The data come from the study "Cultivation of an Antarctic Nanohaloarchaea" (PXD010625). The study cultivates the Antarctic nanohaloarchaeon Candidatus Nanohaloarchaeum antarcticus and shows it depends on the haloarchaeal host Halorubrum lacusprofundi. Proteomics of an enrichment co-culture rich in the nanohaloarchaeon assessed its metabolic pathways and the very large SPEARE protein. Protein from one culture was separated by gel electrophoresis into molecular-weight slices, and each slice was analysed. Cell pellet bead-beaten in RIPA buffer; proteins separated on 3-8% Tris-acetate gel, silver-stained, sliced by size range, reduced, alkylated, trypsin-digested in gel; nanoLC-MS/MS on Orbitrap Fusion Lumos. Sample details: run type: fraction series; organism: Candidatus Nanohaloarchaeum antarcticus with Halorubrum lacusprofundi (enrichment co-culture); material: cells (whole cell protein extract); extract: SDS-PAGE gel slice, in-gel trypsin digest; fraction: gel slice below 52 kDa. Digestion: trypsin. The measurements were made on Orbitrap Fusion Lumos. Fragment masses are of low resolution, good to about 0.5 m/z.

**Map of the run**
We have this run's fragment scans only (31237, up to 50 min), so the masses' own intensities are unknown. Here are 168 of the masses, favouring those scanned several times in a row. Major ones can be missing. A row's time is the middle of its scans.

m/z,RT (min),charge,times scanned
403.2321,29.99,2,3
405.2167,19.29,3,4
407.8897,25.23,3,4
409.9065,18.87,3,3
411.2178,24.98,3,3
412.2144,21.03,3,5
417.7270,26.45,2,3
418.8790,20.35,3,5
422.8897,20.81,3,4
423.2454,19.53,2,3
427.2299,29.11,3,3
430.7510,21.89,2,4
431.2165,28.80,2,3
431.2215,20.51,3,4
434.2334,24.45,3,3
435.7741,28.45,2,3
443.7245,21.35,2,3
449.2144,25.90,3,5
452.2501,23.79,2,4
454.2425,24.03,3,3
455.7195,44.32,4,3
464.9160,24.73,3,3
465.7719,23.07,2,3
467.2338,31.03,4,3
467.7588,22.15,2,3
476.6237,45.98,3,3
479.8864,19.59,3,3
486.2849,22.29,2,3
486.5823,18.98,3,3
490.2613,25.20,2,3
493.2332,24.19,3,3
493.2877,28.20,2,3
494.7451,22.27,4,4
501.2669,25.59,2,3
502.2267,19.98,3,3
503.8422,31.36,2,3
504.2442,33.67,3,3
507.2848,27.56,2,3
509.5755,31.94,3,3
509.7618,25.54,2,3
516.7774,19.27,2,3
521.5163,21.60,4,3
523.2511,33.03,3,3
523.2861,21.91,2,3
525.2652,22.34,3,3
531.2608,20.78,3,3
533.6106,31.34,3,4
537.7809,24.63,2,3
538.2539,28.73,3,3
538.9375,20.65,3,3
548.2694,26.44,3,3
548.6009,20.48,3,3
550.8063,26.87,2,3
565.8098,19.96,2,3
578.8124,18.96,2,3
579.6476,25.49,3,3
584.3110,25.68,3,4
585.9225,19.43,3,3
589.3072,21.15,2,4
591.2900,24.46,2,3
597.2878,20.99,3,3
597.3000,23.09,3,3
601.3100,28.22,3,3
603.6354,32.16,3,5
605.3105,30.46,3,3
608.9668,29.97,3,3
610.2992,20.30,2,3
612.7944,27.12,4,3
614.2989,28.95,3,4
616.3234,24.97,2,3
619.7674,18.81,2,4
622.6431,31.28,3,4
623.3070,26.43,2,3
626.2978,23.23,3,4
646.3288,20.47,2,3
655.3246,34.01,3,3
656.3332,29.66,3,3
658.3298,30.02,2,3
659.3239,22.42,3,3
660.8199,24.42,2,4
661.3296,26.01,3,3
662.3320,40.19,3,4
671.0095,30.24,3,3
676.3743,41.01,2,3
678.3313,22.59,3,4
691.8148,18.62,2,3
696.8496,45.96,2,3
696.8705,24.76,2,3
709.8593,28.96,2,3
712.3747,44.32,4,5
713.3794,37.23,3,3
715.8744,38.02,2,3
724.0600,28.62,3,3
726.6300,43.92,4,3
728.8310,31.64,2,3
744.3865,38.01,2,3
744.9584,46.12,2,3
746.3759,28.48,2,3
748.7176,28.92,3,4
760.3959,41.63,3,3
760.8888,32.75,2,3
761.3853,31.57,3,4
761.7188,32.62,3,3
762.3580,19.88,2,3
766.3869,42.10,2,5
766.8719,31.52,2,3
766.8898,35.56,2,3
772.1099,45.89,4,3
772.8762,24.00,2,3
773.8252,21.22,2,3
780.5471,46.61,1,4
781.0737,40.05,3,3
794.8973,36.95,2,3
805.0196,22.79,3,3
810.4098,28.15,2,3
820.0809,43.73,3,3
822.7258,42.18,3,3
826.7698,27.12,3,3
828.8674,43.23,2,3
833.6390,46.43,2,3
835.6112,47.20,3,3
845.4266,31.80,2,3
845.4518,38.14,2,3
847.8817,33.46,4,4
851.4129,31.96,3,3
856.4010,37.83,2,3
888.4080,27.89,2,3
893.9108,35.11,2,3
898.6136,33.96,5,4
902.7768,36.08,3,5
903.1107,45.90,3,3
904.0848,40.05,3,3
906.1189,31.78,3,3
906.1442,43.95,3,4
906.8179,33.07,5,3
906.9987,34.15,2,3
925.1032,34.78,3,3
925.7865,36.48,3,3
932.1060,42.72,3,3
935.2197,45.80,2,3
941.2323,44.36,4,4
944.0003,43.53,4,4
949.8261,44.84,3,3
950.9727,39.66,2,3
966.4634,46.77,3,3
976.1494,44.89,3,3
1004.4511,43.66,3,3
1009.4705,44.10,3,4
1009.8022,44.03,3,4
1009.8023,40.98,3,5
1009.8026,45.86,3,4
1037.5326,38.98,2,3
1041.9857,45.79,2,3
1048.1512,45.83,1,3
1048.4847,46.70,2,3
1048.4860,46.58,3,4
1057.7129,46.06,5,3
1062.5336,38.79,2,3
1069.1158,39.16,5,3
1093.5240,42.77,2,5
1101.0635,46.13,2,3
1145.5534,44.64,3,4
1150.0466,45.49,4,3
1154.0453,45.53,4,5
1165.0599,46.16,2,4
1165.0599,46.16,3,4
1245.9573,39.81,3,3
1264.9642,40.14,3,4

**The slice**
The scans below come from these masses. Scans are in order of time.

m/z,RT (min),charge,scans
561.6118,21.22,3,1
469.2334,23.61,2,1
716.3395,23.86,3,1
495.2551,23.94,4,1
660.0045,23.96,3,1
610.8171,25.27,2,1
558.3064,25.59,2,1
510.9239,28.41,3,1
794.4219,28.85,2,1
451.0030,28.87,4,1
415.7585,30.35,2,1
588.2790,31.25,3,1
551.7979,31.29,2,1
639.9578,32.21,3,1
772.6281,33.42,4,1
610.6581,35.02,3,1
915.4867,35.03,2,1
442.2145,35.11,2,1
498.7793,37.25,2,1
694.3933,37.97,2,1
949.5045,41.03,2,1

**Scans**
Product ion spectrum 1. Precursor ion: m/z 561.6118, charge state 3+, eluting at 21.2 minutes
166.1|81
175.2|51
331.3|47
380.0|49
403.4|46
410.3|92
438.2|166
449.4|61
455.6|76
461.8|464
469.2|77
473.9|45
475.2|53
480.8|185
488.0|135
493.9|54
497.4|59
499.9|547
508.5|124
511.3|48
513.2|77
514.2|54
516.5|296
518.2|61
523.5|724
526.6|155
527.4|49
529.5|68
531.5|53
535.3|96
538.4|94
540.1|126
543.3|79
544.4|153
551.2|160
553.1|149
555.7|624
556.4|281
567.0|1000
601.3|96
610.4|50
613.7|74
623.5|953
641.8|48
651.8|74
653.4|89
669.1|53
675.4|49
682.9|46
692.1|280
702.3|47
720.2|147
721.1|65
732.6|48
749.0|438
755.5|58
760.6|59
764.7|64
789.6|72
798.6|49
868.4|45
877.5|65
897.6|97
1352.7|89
Top candidate: DAGGHLTGPASTSAERR, 0.99
Marked peaks: 175.2 y1 | 331.3 y2 | 166.1 y2 2+ | 531.5 y4 | 488.0 y9 2+ | 516.5 y10 2+ | 567.0 y11 2+ | 623.5 y12 2+ | 692.1 y13 2+ | 461.8 y13 3+ | 720.2 y14 2+ | 480.8 y14 3+ | 749.0 y15 2+ | 499.9 y15 3+ | 523.5 y16 3+ | 438.2 b5 | 551.2 b6 | 1352.7 b15 | 513.2 y4-H2O | 601.3 y5-NH3 | 702.3 y6-NH3 | 682.9 y13-H2O 2+ | 473.9 b11-H2O 2+ | 555.7 prec-H2O 3+

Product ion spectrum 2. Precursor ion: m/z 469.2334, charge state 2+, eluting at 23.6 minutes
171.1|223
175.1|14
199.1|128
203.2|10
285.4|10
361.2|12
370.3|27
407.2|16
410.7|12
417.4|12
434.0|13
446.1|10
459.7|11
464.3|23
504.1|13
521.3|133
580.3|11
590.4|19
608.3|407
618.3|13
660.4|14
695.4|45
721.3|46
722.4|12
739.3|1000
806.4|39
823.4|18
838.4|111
Top candidate: VVMSGGTMR, 0.99
Marked peaks: 407.2 y3 | 464.3 y4 | 521.3 y5 | 608.3 y6 | 739.3 y7 | 370.3 y7 2+ | 838.4 y8 | 199.1 b2 | 721.3 y7-H2O | 171.1 a2 | 722.4 y7-H2O isotope

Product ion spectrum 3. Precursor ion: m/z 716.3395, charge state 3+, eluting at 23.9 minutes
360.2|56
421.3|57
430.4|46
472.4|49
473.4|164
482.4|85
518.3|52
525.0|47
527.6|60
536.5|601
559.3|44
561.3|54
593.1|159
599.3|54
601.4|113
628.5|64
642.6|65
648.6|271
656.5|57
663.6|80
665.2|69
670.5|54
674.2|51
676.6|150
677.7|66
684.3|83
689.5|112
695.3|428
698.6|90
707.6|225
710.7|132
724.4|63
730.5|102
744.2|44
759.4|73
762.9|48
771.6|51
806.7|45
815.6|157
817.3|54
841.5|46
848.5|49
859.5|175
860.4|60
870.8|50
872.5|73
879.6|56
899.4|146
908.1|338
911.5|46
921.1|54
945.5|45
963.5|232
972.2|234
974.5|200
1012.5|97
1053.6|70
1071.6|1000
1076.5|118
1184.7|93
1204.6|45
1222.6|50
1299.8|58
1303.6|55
Top candidate: GM[+15.9949]KGQSNEDLPDEEKLQGR, 0.99
Marked peaks: 360.2 y3 | 473.4 y4 | 601.4 y5 | 730.5 y6 | 859.5 y7 | 430.4 y7 2+ | 974.5 y8 | 1071.6 y9 | 536.5 y9 2+ | 1184.7 y10 | 593.1 y10 2+ | 1299.8 y11 | 815.6 y14 2+ | 879.6 y15 2+ | 908.1 y16 2+ | 972.2 y17 2+ | 648.6 y17 3+ | 518.3 b5 | 848.5 b8 | 963.5 b9 | 482.4 b9 2+ | 1076.5 b10 | 841.5 y7-H2O | 899.4 y16-NH3 2+ or y16-H2O 2+ | 710.7 prec-H2O 3+ | 860.4 y7 isotope

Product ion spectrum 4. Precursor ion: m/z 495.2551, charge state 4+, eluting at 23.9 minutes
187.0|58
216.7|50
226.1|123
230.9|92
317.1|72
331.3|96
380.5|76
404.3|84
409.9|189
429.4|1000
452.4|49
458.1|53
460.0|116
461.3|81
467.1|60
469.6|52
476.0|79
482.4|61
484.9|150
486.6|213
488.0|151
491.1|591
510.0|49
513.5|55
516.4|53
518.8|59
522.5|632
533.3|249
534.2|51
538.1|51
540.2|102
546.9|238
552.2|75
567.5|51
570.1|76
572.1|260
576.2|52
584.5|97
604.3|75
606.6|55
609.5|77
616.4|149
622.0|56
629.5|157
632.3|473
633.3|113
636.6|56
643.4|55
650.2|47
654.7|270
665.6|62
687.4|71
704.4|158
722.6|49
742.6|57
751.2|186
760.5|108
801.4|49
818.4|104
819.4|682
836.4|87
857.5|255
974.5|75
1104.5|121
Top candidate: QVIHGDADVGEPKVESAAR, 0.99
Marked peaks: 404.3 y4 | 533.3 y5 | 632.3 y6 | 760.5 y7 | 857.5 y8 | 429.4 y8 2+ | 522.5 y10 2+ | 572.1 y11 2+ | 629.5 y12 2+ | 722.6 y14 2+ | 751.2 y15 2+ | 819.4 y16 2+ | 546.9 y16 3+ | 584.5 y17 3+ | 650.2 b6 | 836.4 b8 | 484.9 y9-H2O 2+ | 704.4 b7-NH3 | 818.4 b8-H2O | 974.5 b10-H2O | 488.0 b10-H2O 2+ | 491.1 prec-H2O 4+ | 534.2 y5 isotope

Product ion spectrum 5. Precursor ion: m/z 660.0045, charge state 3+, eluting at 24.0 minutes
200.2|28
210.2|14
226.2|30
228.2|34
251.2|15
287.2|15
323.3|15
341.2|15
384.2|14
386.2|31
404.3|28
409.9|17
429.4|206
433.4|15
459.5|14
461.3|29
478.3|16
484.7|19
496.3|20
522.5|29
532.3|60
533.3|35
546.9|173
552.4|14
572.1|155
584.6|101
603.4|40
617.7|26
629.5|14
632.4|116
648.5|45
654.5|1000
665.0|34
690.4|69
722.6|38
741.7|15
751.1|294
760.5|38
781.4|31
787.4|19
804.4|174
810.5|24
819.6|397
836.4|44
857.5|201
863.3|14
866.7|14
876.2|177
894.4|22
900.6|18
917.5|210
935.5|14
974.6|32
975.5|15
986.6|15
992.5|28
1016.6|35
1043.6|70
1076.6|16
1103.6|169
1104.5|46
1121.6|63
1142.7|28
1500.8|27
The same neutral mass as scan 4, at another charge and at about the same time. Recurring here: scan 4's y8 2+, y10 2+, y11 2+, y14 2+, y15 2+, y16 2+, y16 3+ and y17 3+.
Top candidate: QVIHGDADVGEPKVESAAR, 0.99
Marked peaks: 404.3 y4 | 632.4 y6 | 760.5 y7 | 857.5 y8 | 429.4 y8 2+ | 986.6 y9 | 1043.6 y10 | 522.5 y10 2+ | 1142.7 y11 | 572.1 y11 2+ | 722.6 y14 2+ | 1500.8 y15 | 751.1 y15 2+ | 819.6 y16 2+ | 546.9 y16 3+ | 876.2 y17 2+ | 584.6 y17 3+ | 617.7 y18 3+ | 341.2 b3 | 478.3 b4 | 836.4 b8 | 935.5 b9 | 992.5 b10 | 1121.6 b11 | 386.2 y4-H2O | 810.5 y16-H2O 2+ | 461.3 b4-NH3 | 917.5 b9-H2O | 974.6 b10-H2O | 1103.6 b11-H2O | 200.2 a2 | 975.5 b10-H2O isotope

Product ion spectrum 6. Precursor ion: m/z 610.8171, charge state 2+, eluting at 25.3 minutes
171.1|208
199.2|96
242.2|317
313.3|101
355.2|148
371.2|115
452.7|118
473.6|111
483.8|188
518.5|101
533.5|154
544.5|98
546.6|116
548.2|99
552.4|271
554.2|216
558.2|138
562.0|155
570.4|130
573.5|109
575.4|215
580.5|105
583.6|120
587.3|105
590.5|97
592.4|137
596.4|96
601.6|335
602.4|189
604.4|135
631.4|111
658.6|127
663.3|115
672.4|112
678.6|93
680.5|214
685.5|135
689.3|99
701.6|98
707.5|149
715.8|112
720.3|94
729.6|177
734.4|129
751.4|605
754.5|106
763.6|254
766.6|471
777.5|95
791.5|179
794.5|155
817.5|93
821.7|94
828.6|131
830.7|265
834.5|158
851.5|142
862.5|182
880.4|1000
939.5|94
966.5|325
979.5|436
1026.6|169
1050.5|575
Top candidate: GIAVEAQYQNK, 0.98
Marked peaks: 552.4 y4 | 680.5 y5 | 751.4 y6 | 880.4 y7 | 979.5 y8 | 1050.5 y9 | 171.1 b2 | 242.2 b3 | 371.2 y3-H2O | 734.4 y6-NH3 | 862.5 y7-H2O | 313.3 a4 | 601.6 prec-H2O 2+

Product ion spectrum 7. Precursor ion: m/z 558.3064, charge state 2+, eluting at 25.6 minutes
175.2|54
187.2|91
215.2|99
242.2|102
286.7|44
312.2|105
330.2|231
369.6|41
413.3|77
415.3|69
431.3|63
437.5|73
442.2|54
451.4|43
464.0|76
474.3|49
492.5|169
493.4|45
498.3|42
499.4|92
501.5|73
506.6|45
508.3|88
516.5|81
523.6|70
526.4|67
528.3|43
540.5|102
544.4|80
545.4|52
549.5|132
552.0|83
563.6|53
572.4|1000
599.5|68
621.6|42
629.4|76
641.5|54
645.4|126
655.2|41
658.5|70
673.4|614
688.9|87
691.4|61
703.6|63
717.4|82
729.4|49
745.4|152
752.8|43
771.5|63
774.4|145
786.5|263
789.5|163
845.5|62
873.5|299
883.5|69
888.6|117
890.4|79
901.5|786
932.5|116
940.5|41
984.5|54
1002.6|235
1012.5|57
Top candidate: LTDLTPTQAR, 0.95
Marked peaks: 175.2 y1 | 572.4 y5 | 286.7 y5 2+ | 673.4 y6 | 786.5 y7 | 901.5 y8 | 451.4 y8 2+ | 1002.6 y9 | 215.2 b2 | 330.2 b3 | 544.4 b5 | 641.5 b6 | 883.5 y8-H2O | 984.5 y9-H2O | 312.2 b3-H2O | 526.4 b5-H2O | 187.2 a2 | 415.3 a4 | 549.5 prec-H2O 2+

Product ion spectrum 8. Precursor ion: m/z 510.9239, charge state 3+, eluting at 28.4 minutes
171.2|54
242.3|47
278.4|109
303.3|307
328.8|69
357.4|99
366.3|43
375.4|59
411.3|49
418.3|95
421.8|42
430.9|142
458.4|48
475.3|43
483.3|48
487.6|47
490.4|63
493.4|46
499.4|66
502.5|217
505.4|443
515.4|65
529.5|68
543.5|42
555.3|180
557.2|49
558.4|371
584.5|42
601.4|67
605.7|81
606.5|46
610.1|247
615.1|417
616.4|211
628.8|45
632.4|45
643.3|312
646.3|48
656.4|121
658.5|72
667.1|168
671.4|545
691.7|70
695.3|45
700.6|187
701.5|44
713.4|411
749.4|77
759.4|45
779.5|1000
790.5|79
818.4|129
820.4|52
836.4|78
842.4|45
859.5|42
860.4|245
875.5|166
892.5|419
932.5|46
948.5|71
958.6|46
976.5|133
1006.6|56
Top candidate: RAWSGLFGTHDQR, 0.99
Marked peaks: 303.3 y2 | 418.3 y3 | 555.3 y4 | 278.4 y4 2+ | 656.4 y5 | 713.4 y6 | 357.4 y6 2+ | 860.4 y7 | 430.9 y7 2+ | 558.4 b5 | 671.4 b6 | 818.4 b7 | 875.5 b8 | 976.5 b9 | 615.1 b11 2+ | 695.3 y6-H2O | 842.4 y7-H2O | 643.3 y11-H2O 2+ | 483.3 b4-H2O

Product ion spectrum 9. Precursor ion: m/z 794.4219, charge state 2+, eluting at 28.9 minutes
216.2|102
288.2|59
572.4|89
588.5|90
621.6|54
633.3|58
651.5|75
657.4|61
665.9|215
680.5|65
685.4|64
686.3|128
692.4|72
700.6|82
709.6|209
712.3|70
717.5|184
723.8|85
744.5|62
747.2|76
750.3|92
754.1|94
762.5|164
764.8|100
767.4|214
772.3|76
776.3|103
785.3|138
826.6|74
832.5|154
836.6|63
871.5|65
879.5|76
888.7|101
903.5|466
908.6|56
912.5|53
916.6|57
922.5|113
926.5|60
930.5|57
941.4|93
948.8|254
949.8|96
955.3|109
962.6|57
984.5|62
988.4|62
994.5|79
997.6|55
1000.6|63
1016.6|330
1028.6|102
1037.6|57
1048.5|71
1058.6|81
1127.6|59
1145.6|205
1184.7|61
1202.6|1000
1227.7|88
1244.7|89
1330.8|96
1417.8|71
Top candidate: GLSKGEIADELNVSR, 0.99
Marked peaks: 588.5 y5 | 717.5 y6 | 832.5 y7 | 903.5 y8 | 1016.6 y9 | 1145.6 y10 | 1202.6 y11 | 1330.8 y12 | 665.9 y12 2+ | 1417.8 y13 | 709.6 y13 2+ | 572.4 b6 | 685.4 b7 | 871.5 b9 | 1000.6 b10 | 1227.7 b12 | 1127.6 y10-H2O | 1184.7 y11-H2O | 700.6 y13-H2O 2+ | 785.3 prec-H2O 2+

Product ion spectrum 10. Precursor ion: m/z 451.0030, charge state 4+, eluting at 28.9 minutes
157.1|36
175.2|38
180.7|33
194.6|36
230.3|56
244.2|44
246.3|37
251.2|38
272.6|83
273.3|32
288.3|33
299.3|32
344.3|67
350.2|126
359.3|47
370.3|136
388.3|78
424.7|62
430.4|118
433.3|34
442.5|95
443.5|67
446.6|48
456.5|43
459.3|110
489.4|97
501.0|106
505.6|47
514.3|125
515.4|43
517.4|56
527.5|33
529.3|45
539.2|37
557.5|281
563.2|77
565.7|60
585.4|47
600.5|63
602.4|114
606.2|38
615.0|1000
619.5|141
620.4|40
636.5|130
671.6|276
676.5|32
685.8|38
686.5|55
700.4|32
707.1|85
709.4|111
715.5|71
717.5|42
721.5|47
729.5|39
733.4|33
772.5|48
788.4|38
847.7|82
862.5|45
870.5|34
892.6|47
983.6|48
Top candidate: HIHAIDIDREAVAIAR with an M+1 precursor, 0.99
Marked peaks: 175.2 y1 | 246.3 y2 | 359.3 y3 | 430.4 y4 | 529.3 y5 | 600.5 y6 | 729.5 y7 | 501.0 y9 2+ | 557.5 y10 2+ | 615.0 y11 2+ | 671.6 y12 2+ | 707.1 y13 2+ | 251.2 b2 | 388.3 b3 | 459.3 b4 | 636.5 b11 2+ | 721.5 b13 2+ | 370.3 b3-H2O

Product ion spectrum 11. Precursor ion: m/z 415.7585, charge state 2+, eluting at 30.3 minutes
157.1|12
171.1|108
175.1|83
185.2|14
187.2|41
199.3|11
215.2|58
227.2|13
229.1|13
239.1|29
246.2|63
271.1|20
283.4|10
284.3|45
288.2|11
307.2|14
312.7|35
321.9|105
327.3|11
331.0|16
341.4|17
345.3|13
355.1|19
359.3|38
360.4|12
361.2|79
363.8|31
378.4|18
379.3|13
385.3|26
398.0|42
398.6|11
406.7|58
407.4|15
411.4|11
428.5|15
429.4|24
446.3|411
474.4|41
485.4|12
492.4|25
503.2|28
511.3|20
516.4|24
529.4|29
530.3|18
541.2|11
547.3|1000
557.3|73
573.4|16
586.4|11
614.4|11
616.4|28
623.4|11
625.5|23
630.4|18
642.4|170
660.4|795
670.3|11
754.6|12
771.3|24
Top candidate: AVLTATVR, 0.98
Marked peaks: 175.1 y1 | 446.3 y4 | 547.3 y5 | 660.4 y6 | 171.1 b2 | 284.3 b3 | 385.3 b4 | 557.3 b6 | 642.4 y6-H2O | 321.9 y6-H2O 2+ | 406.7 prec-H2O 2+

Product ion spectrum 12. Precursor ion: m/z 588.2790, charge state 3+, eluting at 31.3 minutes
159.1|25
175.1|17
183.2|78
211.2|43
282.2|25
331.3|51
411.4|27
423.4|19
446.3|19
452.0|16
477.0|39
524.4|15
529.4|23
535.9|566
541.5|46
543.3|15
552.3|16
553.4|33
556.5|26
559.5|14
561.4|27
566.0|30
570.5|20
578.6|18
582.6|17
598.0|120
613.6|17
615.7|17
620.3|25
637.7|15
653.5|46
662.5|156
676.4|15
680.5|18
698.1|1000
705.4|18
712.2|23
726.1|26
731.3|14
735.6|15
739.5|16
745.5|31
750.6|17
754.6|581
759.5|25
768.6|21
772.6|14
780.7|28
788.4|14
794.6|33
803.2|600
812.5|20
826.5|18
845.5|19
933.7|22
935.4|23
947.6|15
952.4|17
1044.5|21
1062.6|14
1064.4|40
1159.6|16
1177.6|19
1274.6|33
Top candidate: SAPLAEIEFEDDDRR, 0.99
Marked peaks: 331.3 y2 | 561.4 y4 | 477.0 y7 2+ | 541.5 y8 2+ | 598.0 y9 2+ | 662.5 y10 2+ | 698.1 y11 2+ | 754.6 y12 2+ | 803.2 y13 2+ | 535.9 y13 3+ | 159.1 b2 | 935.4 y7-NH3 | 1064.4 y8-NH3 | 653.5 y10-H2O 2+ | 745.5 y12-H2O 2+

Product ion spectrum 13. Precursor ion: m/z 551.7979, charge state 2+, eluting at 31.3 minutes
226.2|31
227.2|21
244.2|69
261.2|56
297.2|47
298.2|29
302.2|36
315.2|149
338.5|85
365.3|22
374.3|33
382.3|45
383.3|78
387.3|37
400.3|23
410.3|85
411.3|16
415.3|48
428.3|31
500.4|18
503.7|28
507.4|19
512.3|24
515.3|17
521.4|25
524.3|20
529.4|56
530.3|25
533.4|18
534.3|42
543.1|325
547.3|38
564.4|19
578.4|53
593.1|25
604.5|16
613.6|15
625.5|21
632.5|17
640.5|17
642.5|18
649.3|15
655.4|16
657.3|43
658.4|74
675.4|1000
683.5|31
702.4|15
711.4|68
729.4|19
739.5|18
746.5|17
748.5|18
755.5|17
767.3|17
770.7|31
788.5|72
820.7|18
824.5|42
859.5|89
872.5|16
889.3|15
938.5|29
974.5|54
Top candidate: QDAIPGFINK, 0.99
Marked peaks: 261.2 y2 | 374.3 y3 | 521.4 y4 | 578.4 y5 | 675.4 y6 | 338.5 y6 2+ | 788.5 y7 | 859.5 y8 | 974.5 y9 | 315.2 b3 | 428.3 b4 | 658.4 y6-NH3 | 226.2 b2-H2O | 297.2 b3-H2O | 410.3 b4-H2O | 711.4 b7-H2O | 824.5 b8-H2O | 938.5 b9-H2O | 400.3 a4 | 543.1 prec-H2O 2+

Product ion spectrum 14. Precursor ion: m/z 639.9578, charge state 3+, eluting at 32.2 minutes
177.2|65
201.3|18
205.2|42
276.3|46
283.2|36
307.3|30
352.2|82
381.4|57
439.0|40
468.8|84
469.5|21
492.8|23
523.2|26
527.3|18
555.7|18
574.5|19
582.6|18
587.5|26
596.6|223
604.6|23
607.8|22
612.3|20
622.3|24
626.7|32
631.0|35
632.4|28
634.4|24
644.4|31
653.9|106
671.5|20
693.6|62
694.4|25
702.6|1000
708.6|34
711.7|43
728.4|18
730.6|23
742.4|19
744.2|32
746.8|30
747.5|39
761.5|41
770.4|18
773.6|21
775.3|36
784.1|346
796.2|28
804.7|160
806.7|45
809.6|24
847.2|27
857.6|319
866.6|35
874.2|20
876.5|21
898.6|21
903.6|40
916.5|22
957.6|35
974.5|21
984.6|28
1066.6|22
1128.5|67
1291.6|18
Top candidate: GFFYPDSLDDERAETR, 0.99
Marked peaks: 276.3 y2 | 632.4 y5 | 761.5 y6 | 381.4 y6 2+ | 876.5 y7 | 596.6 y10 2+ | 653.9 y11 2+ | 702.6 y12 2+ | 468.8 y12 3+ | 784.1 y13 2+ | 857.6 y14 2+ | 205.2 b2 | 352.2 b3 | 612.3 b5 | 177.2 a2

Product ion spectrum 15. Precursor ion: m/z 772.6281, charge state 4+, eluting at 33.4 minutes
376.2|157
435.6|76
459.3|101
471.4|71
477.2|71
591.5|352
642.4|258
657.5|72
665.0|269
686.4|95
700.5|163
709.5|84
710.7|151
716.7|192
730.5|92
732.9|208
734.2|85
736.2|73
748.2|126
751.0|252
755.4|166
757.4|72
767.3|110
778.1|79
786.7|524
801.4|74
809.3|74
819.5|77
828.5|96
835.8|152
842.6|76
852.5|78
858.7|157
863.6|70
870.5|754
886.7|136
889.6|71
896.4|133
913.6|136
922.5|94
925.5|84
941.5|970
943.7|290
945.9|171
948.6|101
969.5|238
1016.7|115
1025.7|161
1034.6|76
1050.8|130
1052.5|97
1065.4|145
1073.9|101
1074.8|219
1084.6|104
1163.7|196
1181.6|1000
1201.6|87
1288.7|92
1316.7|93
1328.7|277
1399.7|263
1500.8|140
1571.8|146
Top candidate: AIRDGEIDAPYDTVATAFPDSSERYLSK, 0.99
Marked peaks: 969.5 y8 | 1084.6 y9 | 1181.6 y10 | 1328.7 y11 | 665.0 y11 2+ | 1399.7 y12 | 1500.8 y13 | 751.0 y13 2+ | 1571.8 y14 | 786.7 y14 2+ | 886.7 y16 2+ | 1025.7 y18 2+ | 1073.9 y19 2+ | 716.7 y19 3+ | 642.4 b6 | 755.4 b7 | 870.5 b8 | 435.6 b8 2+ | 941.5 b9 | 471.4 b9 2+ | 1201.6 b11 | 709.5 b13 2+ | 1016.7 y18-H2O 2+ | 852.5 b8-H2O | 591.5 y16 3+ or y10 2+ | 700.5 y12 2+ or b13-H2O 2+ | 1316.7 b12 or y24 2+

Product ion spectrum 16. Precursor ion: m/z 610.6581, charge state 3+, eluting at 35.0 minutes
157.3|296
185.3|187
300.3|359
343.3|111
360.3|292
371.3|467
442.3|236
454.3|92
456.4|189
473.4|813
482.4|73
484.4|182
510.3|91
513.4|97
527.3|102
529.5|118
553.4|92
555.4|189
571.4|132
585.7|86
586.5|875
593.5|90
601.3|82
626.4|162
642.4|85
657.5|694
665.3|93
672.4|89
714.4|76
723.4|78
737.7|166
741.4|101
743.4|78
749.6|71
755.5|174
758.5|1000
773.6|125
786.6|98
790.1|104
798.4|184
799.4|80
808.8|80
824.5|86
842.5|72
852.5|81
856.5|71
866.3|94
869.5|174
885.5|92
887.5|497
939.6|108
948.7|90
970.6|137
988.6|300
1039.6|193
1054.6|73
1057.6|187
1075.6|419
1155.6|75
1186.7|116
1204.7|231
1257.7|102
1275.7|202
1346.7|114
Top candidate: AIDALAAESTETALINAR, 0.99
Marked peaks: 360.3 y3 | 473.4 y4 | 586.5 y5 | 657.5 y6 | 758.5 y7 | 887.5 y8 | 988.6 y9 | 1075.6 y10 | 1204.7 y11 | 1275.7 y12 | 1346.7 y13 | 185.3 b2 | 300.3 b3 | 371.3 b4 | 484.4 b5 | 555.4 b6 | 626.4 b7 | 755.5 b8 | 842.5 b9 | 869.5 y8-H2O | 529.5 y10-H2O 2+ | 1186.7 y11-H2O | 824.5 b9-H2O | 1054.6 b11-H2O | 1155.6 b12-H2O | 343.3 a4 or y3-NH3 | 456.4 y4-NH3 or a5

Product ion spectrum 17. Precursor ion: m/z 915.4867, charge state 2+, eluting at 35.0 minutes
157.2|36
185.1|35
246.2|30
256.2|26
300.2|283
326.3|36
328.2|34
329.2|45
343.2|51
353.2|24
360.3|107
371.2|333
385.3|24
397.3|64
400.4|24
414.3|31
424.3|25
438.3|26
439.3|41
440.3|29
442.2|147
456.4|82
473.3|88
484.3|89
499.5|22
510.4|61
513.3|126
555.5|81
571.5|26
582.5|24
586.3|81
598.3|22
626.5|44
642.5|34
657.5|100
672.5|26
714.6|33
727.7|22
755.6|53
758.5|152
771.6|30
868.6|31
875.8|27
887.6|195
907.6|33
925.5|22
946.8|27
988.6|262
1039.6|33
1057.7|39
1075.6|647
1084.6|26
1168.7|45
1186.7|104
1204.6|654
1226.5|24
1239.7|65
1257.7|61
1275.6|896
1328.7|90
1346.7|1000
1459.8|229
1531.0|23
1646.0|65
Same neutral mass as scan 16, at another charge and at about the same time. Recurring here: scan 16's y6, y7, y8, y9, y10, y11, y12 and y13.
Top candidate: AIDALAAESTETALINAR, 0.99
Marked peaks: 246.2 y2 | 360.3 y3 | 473.3 y4 | 586.3 y5 | 657.5 y6 | 758.5 y7 | 887.6 y8 | 988.6 y9 | 1075.6 y10 | 1204.6 y11 | 1275.6 y12 | 1346.7 y13 | 1459.8 y14 | 1531.0 y15 | 1646.0 y16 | 185.1 b2 | 300.2 b3 | 371.2 b4 | 484.3 b5 | 555.5 b6 | 626.5 b7 | 1057.7 y10-H2O | 1186.7 y11-H2O | 1257.7 y12-H2O | 1328.7 y13-H2O | 353.2 b4-H2O | 925.5 b10-H2O | 456.4 a5

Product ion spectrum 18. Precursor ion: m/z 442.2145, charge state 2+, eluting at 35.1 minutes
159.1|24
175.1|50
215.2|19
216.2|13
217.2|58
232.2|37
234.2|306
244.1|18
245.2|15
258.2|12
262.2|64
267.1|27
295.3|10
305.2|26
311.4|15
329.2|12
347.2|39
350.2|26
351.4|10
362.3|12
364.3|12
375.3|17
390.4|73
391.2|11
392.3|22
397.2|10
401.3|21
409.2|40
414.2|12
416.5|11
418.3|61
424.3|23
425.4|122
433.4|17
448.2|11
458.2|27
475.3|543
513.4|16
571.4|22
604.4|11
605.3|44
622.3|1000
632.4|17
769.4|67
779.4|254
Top candidate: M[+15.9949]NRGFSR, 0.98
Marked peaks: 175.1 y1 | 409.2 y3 | 622.3 y5 | 418.3 b3 | 475.3 b4 | 392.3 y3-NH3 | 401.3 b3-NH3 | 458.2 b4-NH3 | 234.2 a2 | 390.4 a3

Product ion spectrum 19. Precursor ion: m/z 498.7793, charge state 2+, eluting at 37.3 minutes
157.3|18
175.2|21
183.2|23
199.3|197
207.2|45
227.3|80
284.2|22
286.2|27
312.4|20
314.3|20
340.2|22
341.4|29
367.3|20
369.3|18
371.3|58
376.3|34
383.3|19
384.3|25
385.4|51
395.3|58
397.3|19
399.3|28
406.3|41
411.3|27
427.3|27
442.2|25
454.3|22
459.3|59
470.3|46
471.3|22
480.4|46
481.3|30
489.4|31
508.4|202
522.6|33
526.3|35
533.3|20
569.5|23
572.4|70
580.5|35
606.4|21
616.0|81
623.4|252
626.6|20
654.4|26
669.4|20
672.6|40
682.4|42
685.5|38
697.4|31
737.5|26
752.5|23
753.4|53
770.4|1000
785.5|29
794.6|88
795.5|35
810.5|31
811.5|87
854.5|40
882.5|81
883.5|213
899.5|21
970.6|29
Top candidate: LLFDLYGR, 0.95
Marked peaks: 175.2 y1 | 395.3 y3 | 508.4 y4 | 623.4 y5 | 770.4 y6 | 883.5 y7 | 227.3 b2 | 489.4 b4 | 157.3 y1-H2O | 606.4 y5-NH3 | 752.5 y6-H2O | 753.4 y6-NH3 | 199.3 a2 | 737.5 a6 | 794.6 a7

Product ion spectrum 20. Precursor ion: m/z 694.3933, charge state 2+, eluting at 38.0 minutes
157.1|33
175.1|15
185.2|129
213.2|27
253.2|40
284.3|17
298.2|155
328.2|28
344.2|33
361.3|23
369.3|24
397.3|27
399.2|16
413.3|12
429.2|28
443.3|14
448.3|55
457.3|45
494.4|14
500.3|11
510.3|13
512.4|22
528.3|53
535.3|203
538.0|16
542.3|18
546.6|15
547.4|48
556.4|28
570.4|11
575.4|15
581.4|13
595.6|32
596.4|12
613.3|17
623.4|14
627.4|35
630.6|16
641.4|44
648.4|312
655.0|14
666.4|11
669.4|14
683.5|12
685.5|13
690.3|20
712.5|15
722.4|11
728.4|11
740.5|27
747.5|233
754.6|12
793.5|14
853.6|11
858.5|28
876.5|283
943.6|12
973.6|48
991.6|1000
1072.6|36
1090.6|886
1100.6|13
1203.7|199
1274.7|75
Top candidate: LAVIDEVLSSSVR, 0.90 or LAIVDEVLSSSVR, 0.05
The peaks leave doubt about the order of one residue pair.
Marked peaks, taking the likeliest candidate: 175.1 y1 | 361.3 y3 | 448.3 y4 | 535.3 y5 | 648.4 y6 | 747.5 y7 | 876.5 y8 | 991.6 y9 | 1203.7 y11 | 1274.7 y12 | 185.2 b2 | 397.3 b4 | 512.4 b5 | 641.4 b6 | 740.5 b7 | 344.2 y3-NH3 | 858.5 y8-H2O | 973.6 y9-H2O | 369.3 a4

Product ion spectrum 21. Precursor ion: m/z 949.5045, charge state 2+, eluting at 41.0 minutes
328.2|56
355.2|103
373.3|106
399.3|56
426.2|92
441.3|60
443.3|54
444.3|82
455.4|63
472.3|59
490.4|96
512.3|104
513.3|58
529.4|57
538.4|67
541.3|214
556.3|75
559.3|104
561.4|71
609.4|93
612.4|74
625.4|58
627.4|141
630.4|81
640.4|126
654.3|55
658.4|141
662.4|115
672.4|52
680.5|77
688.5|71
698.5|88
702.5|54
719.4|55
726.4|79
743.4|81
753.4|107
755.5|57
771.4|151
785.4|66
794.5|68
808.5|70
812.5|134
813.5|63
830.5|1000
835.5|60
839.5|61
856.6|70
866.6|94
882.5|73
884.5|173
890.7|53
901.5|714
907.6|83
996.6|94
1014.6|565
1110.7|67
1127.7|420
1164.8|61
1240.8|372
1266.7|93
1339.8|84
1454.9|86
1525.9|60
Top candidate: EGWADVLLLAPATANTAGK, 0.99
Marked peaks: 490.4 y5 | 561.4 y6 | 662.4 y7 | 830.5 y9 | 901.5 y10 | 1014.6 y11 | 1127.7 y12 | 1240.8 y13 | 1339.8 y14 | 1454.9 y15 | 1525.9 y16 | 373.3 b3 | 444.3 b4 | 559.3 b5 | 658.4 b6 | 771.4 b7 | 884.5 b8 | 472.3 y5-H2O | 812.5 y9-H2O | 996.6 y11-H2O | 1110.7 y12-NH3 | 355.2 b3-H2O | 426.2 b4-H2O | 541.3 b5-H2O | 640.4 b6-H2O | 753.4 b7-H2O | 866.6 b8-H2O | 630.4 a6 | 743.4 a7

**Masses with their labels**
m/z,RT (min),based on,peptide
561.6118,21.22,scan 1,DAGGHLTGPASTSAERR
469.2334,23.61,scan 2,VVMSGGTMR
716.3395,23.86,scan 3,GM[+15.9949]KGQSNEDLPDEEKLQGR
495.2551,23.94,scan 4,QVIHGDADVGEPKVESAAR
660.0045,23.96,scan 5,QVIHGDADVGEPKVESAAR
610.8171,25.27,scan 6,GIAVEAQYQNK
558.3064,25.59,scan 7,LTDLTPTQAR
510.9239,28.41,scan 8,RAWSGLFGTHDQR
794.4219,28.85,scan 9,GLSKGEIADELNVSR
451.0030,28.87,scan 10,HIHAIDIDREAVAIAR with an M+1 precursor
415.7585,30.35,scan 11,AVLTATVR
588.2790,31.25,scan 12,SAPLAEIEFEDDDRR
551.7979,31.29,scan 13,QDAIPGFINK
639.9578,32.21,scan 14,GFFYPDSLDDERAETR
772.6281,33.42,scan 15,AIRDGEIDAPYDTVATAFPDSSERYLSK
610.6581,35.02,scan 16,AIDALAAESTETALINAR
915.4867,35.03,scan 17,AIDALAAESTETALINAR
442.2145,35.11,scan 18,M[+15.9949]NRGFSR
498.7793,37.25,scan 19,LLFDLYGR
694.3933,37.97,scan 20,LAVIDEVLSSSVR
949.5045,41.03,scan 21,EGWADVLLLAPATANTAGK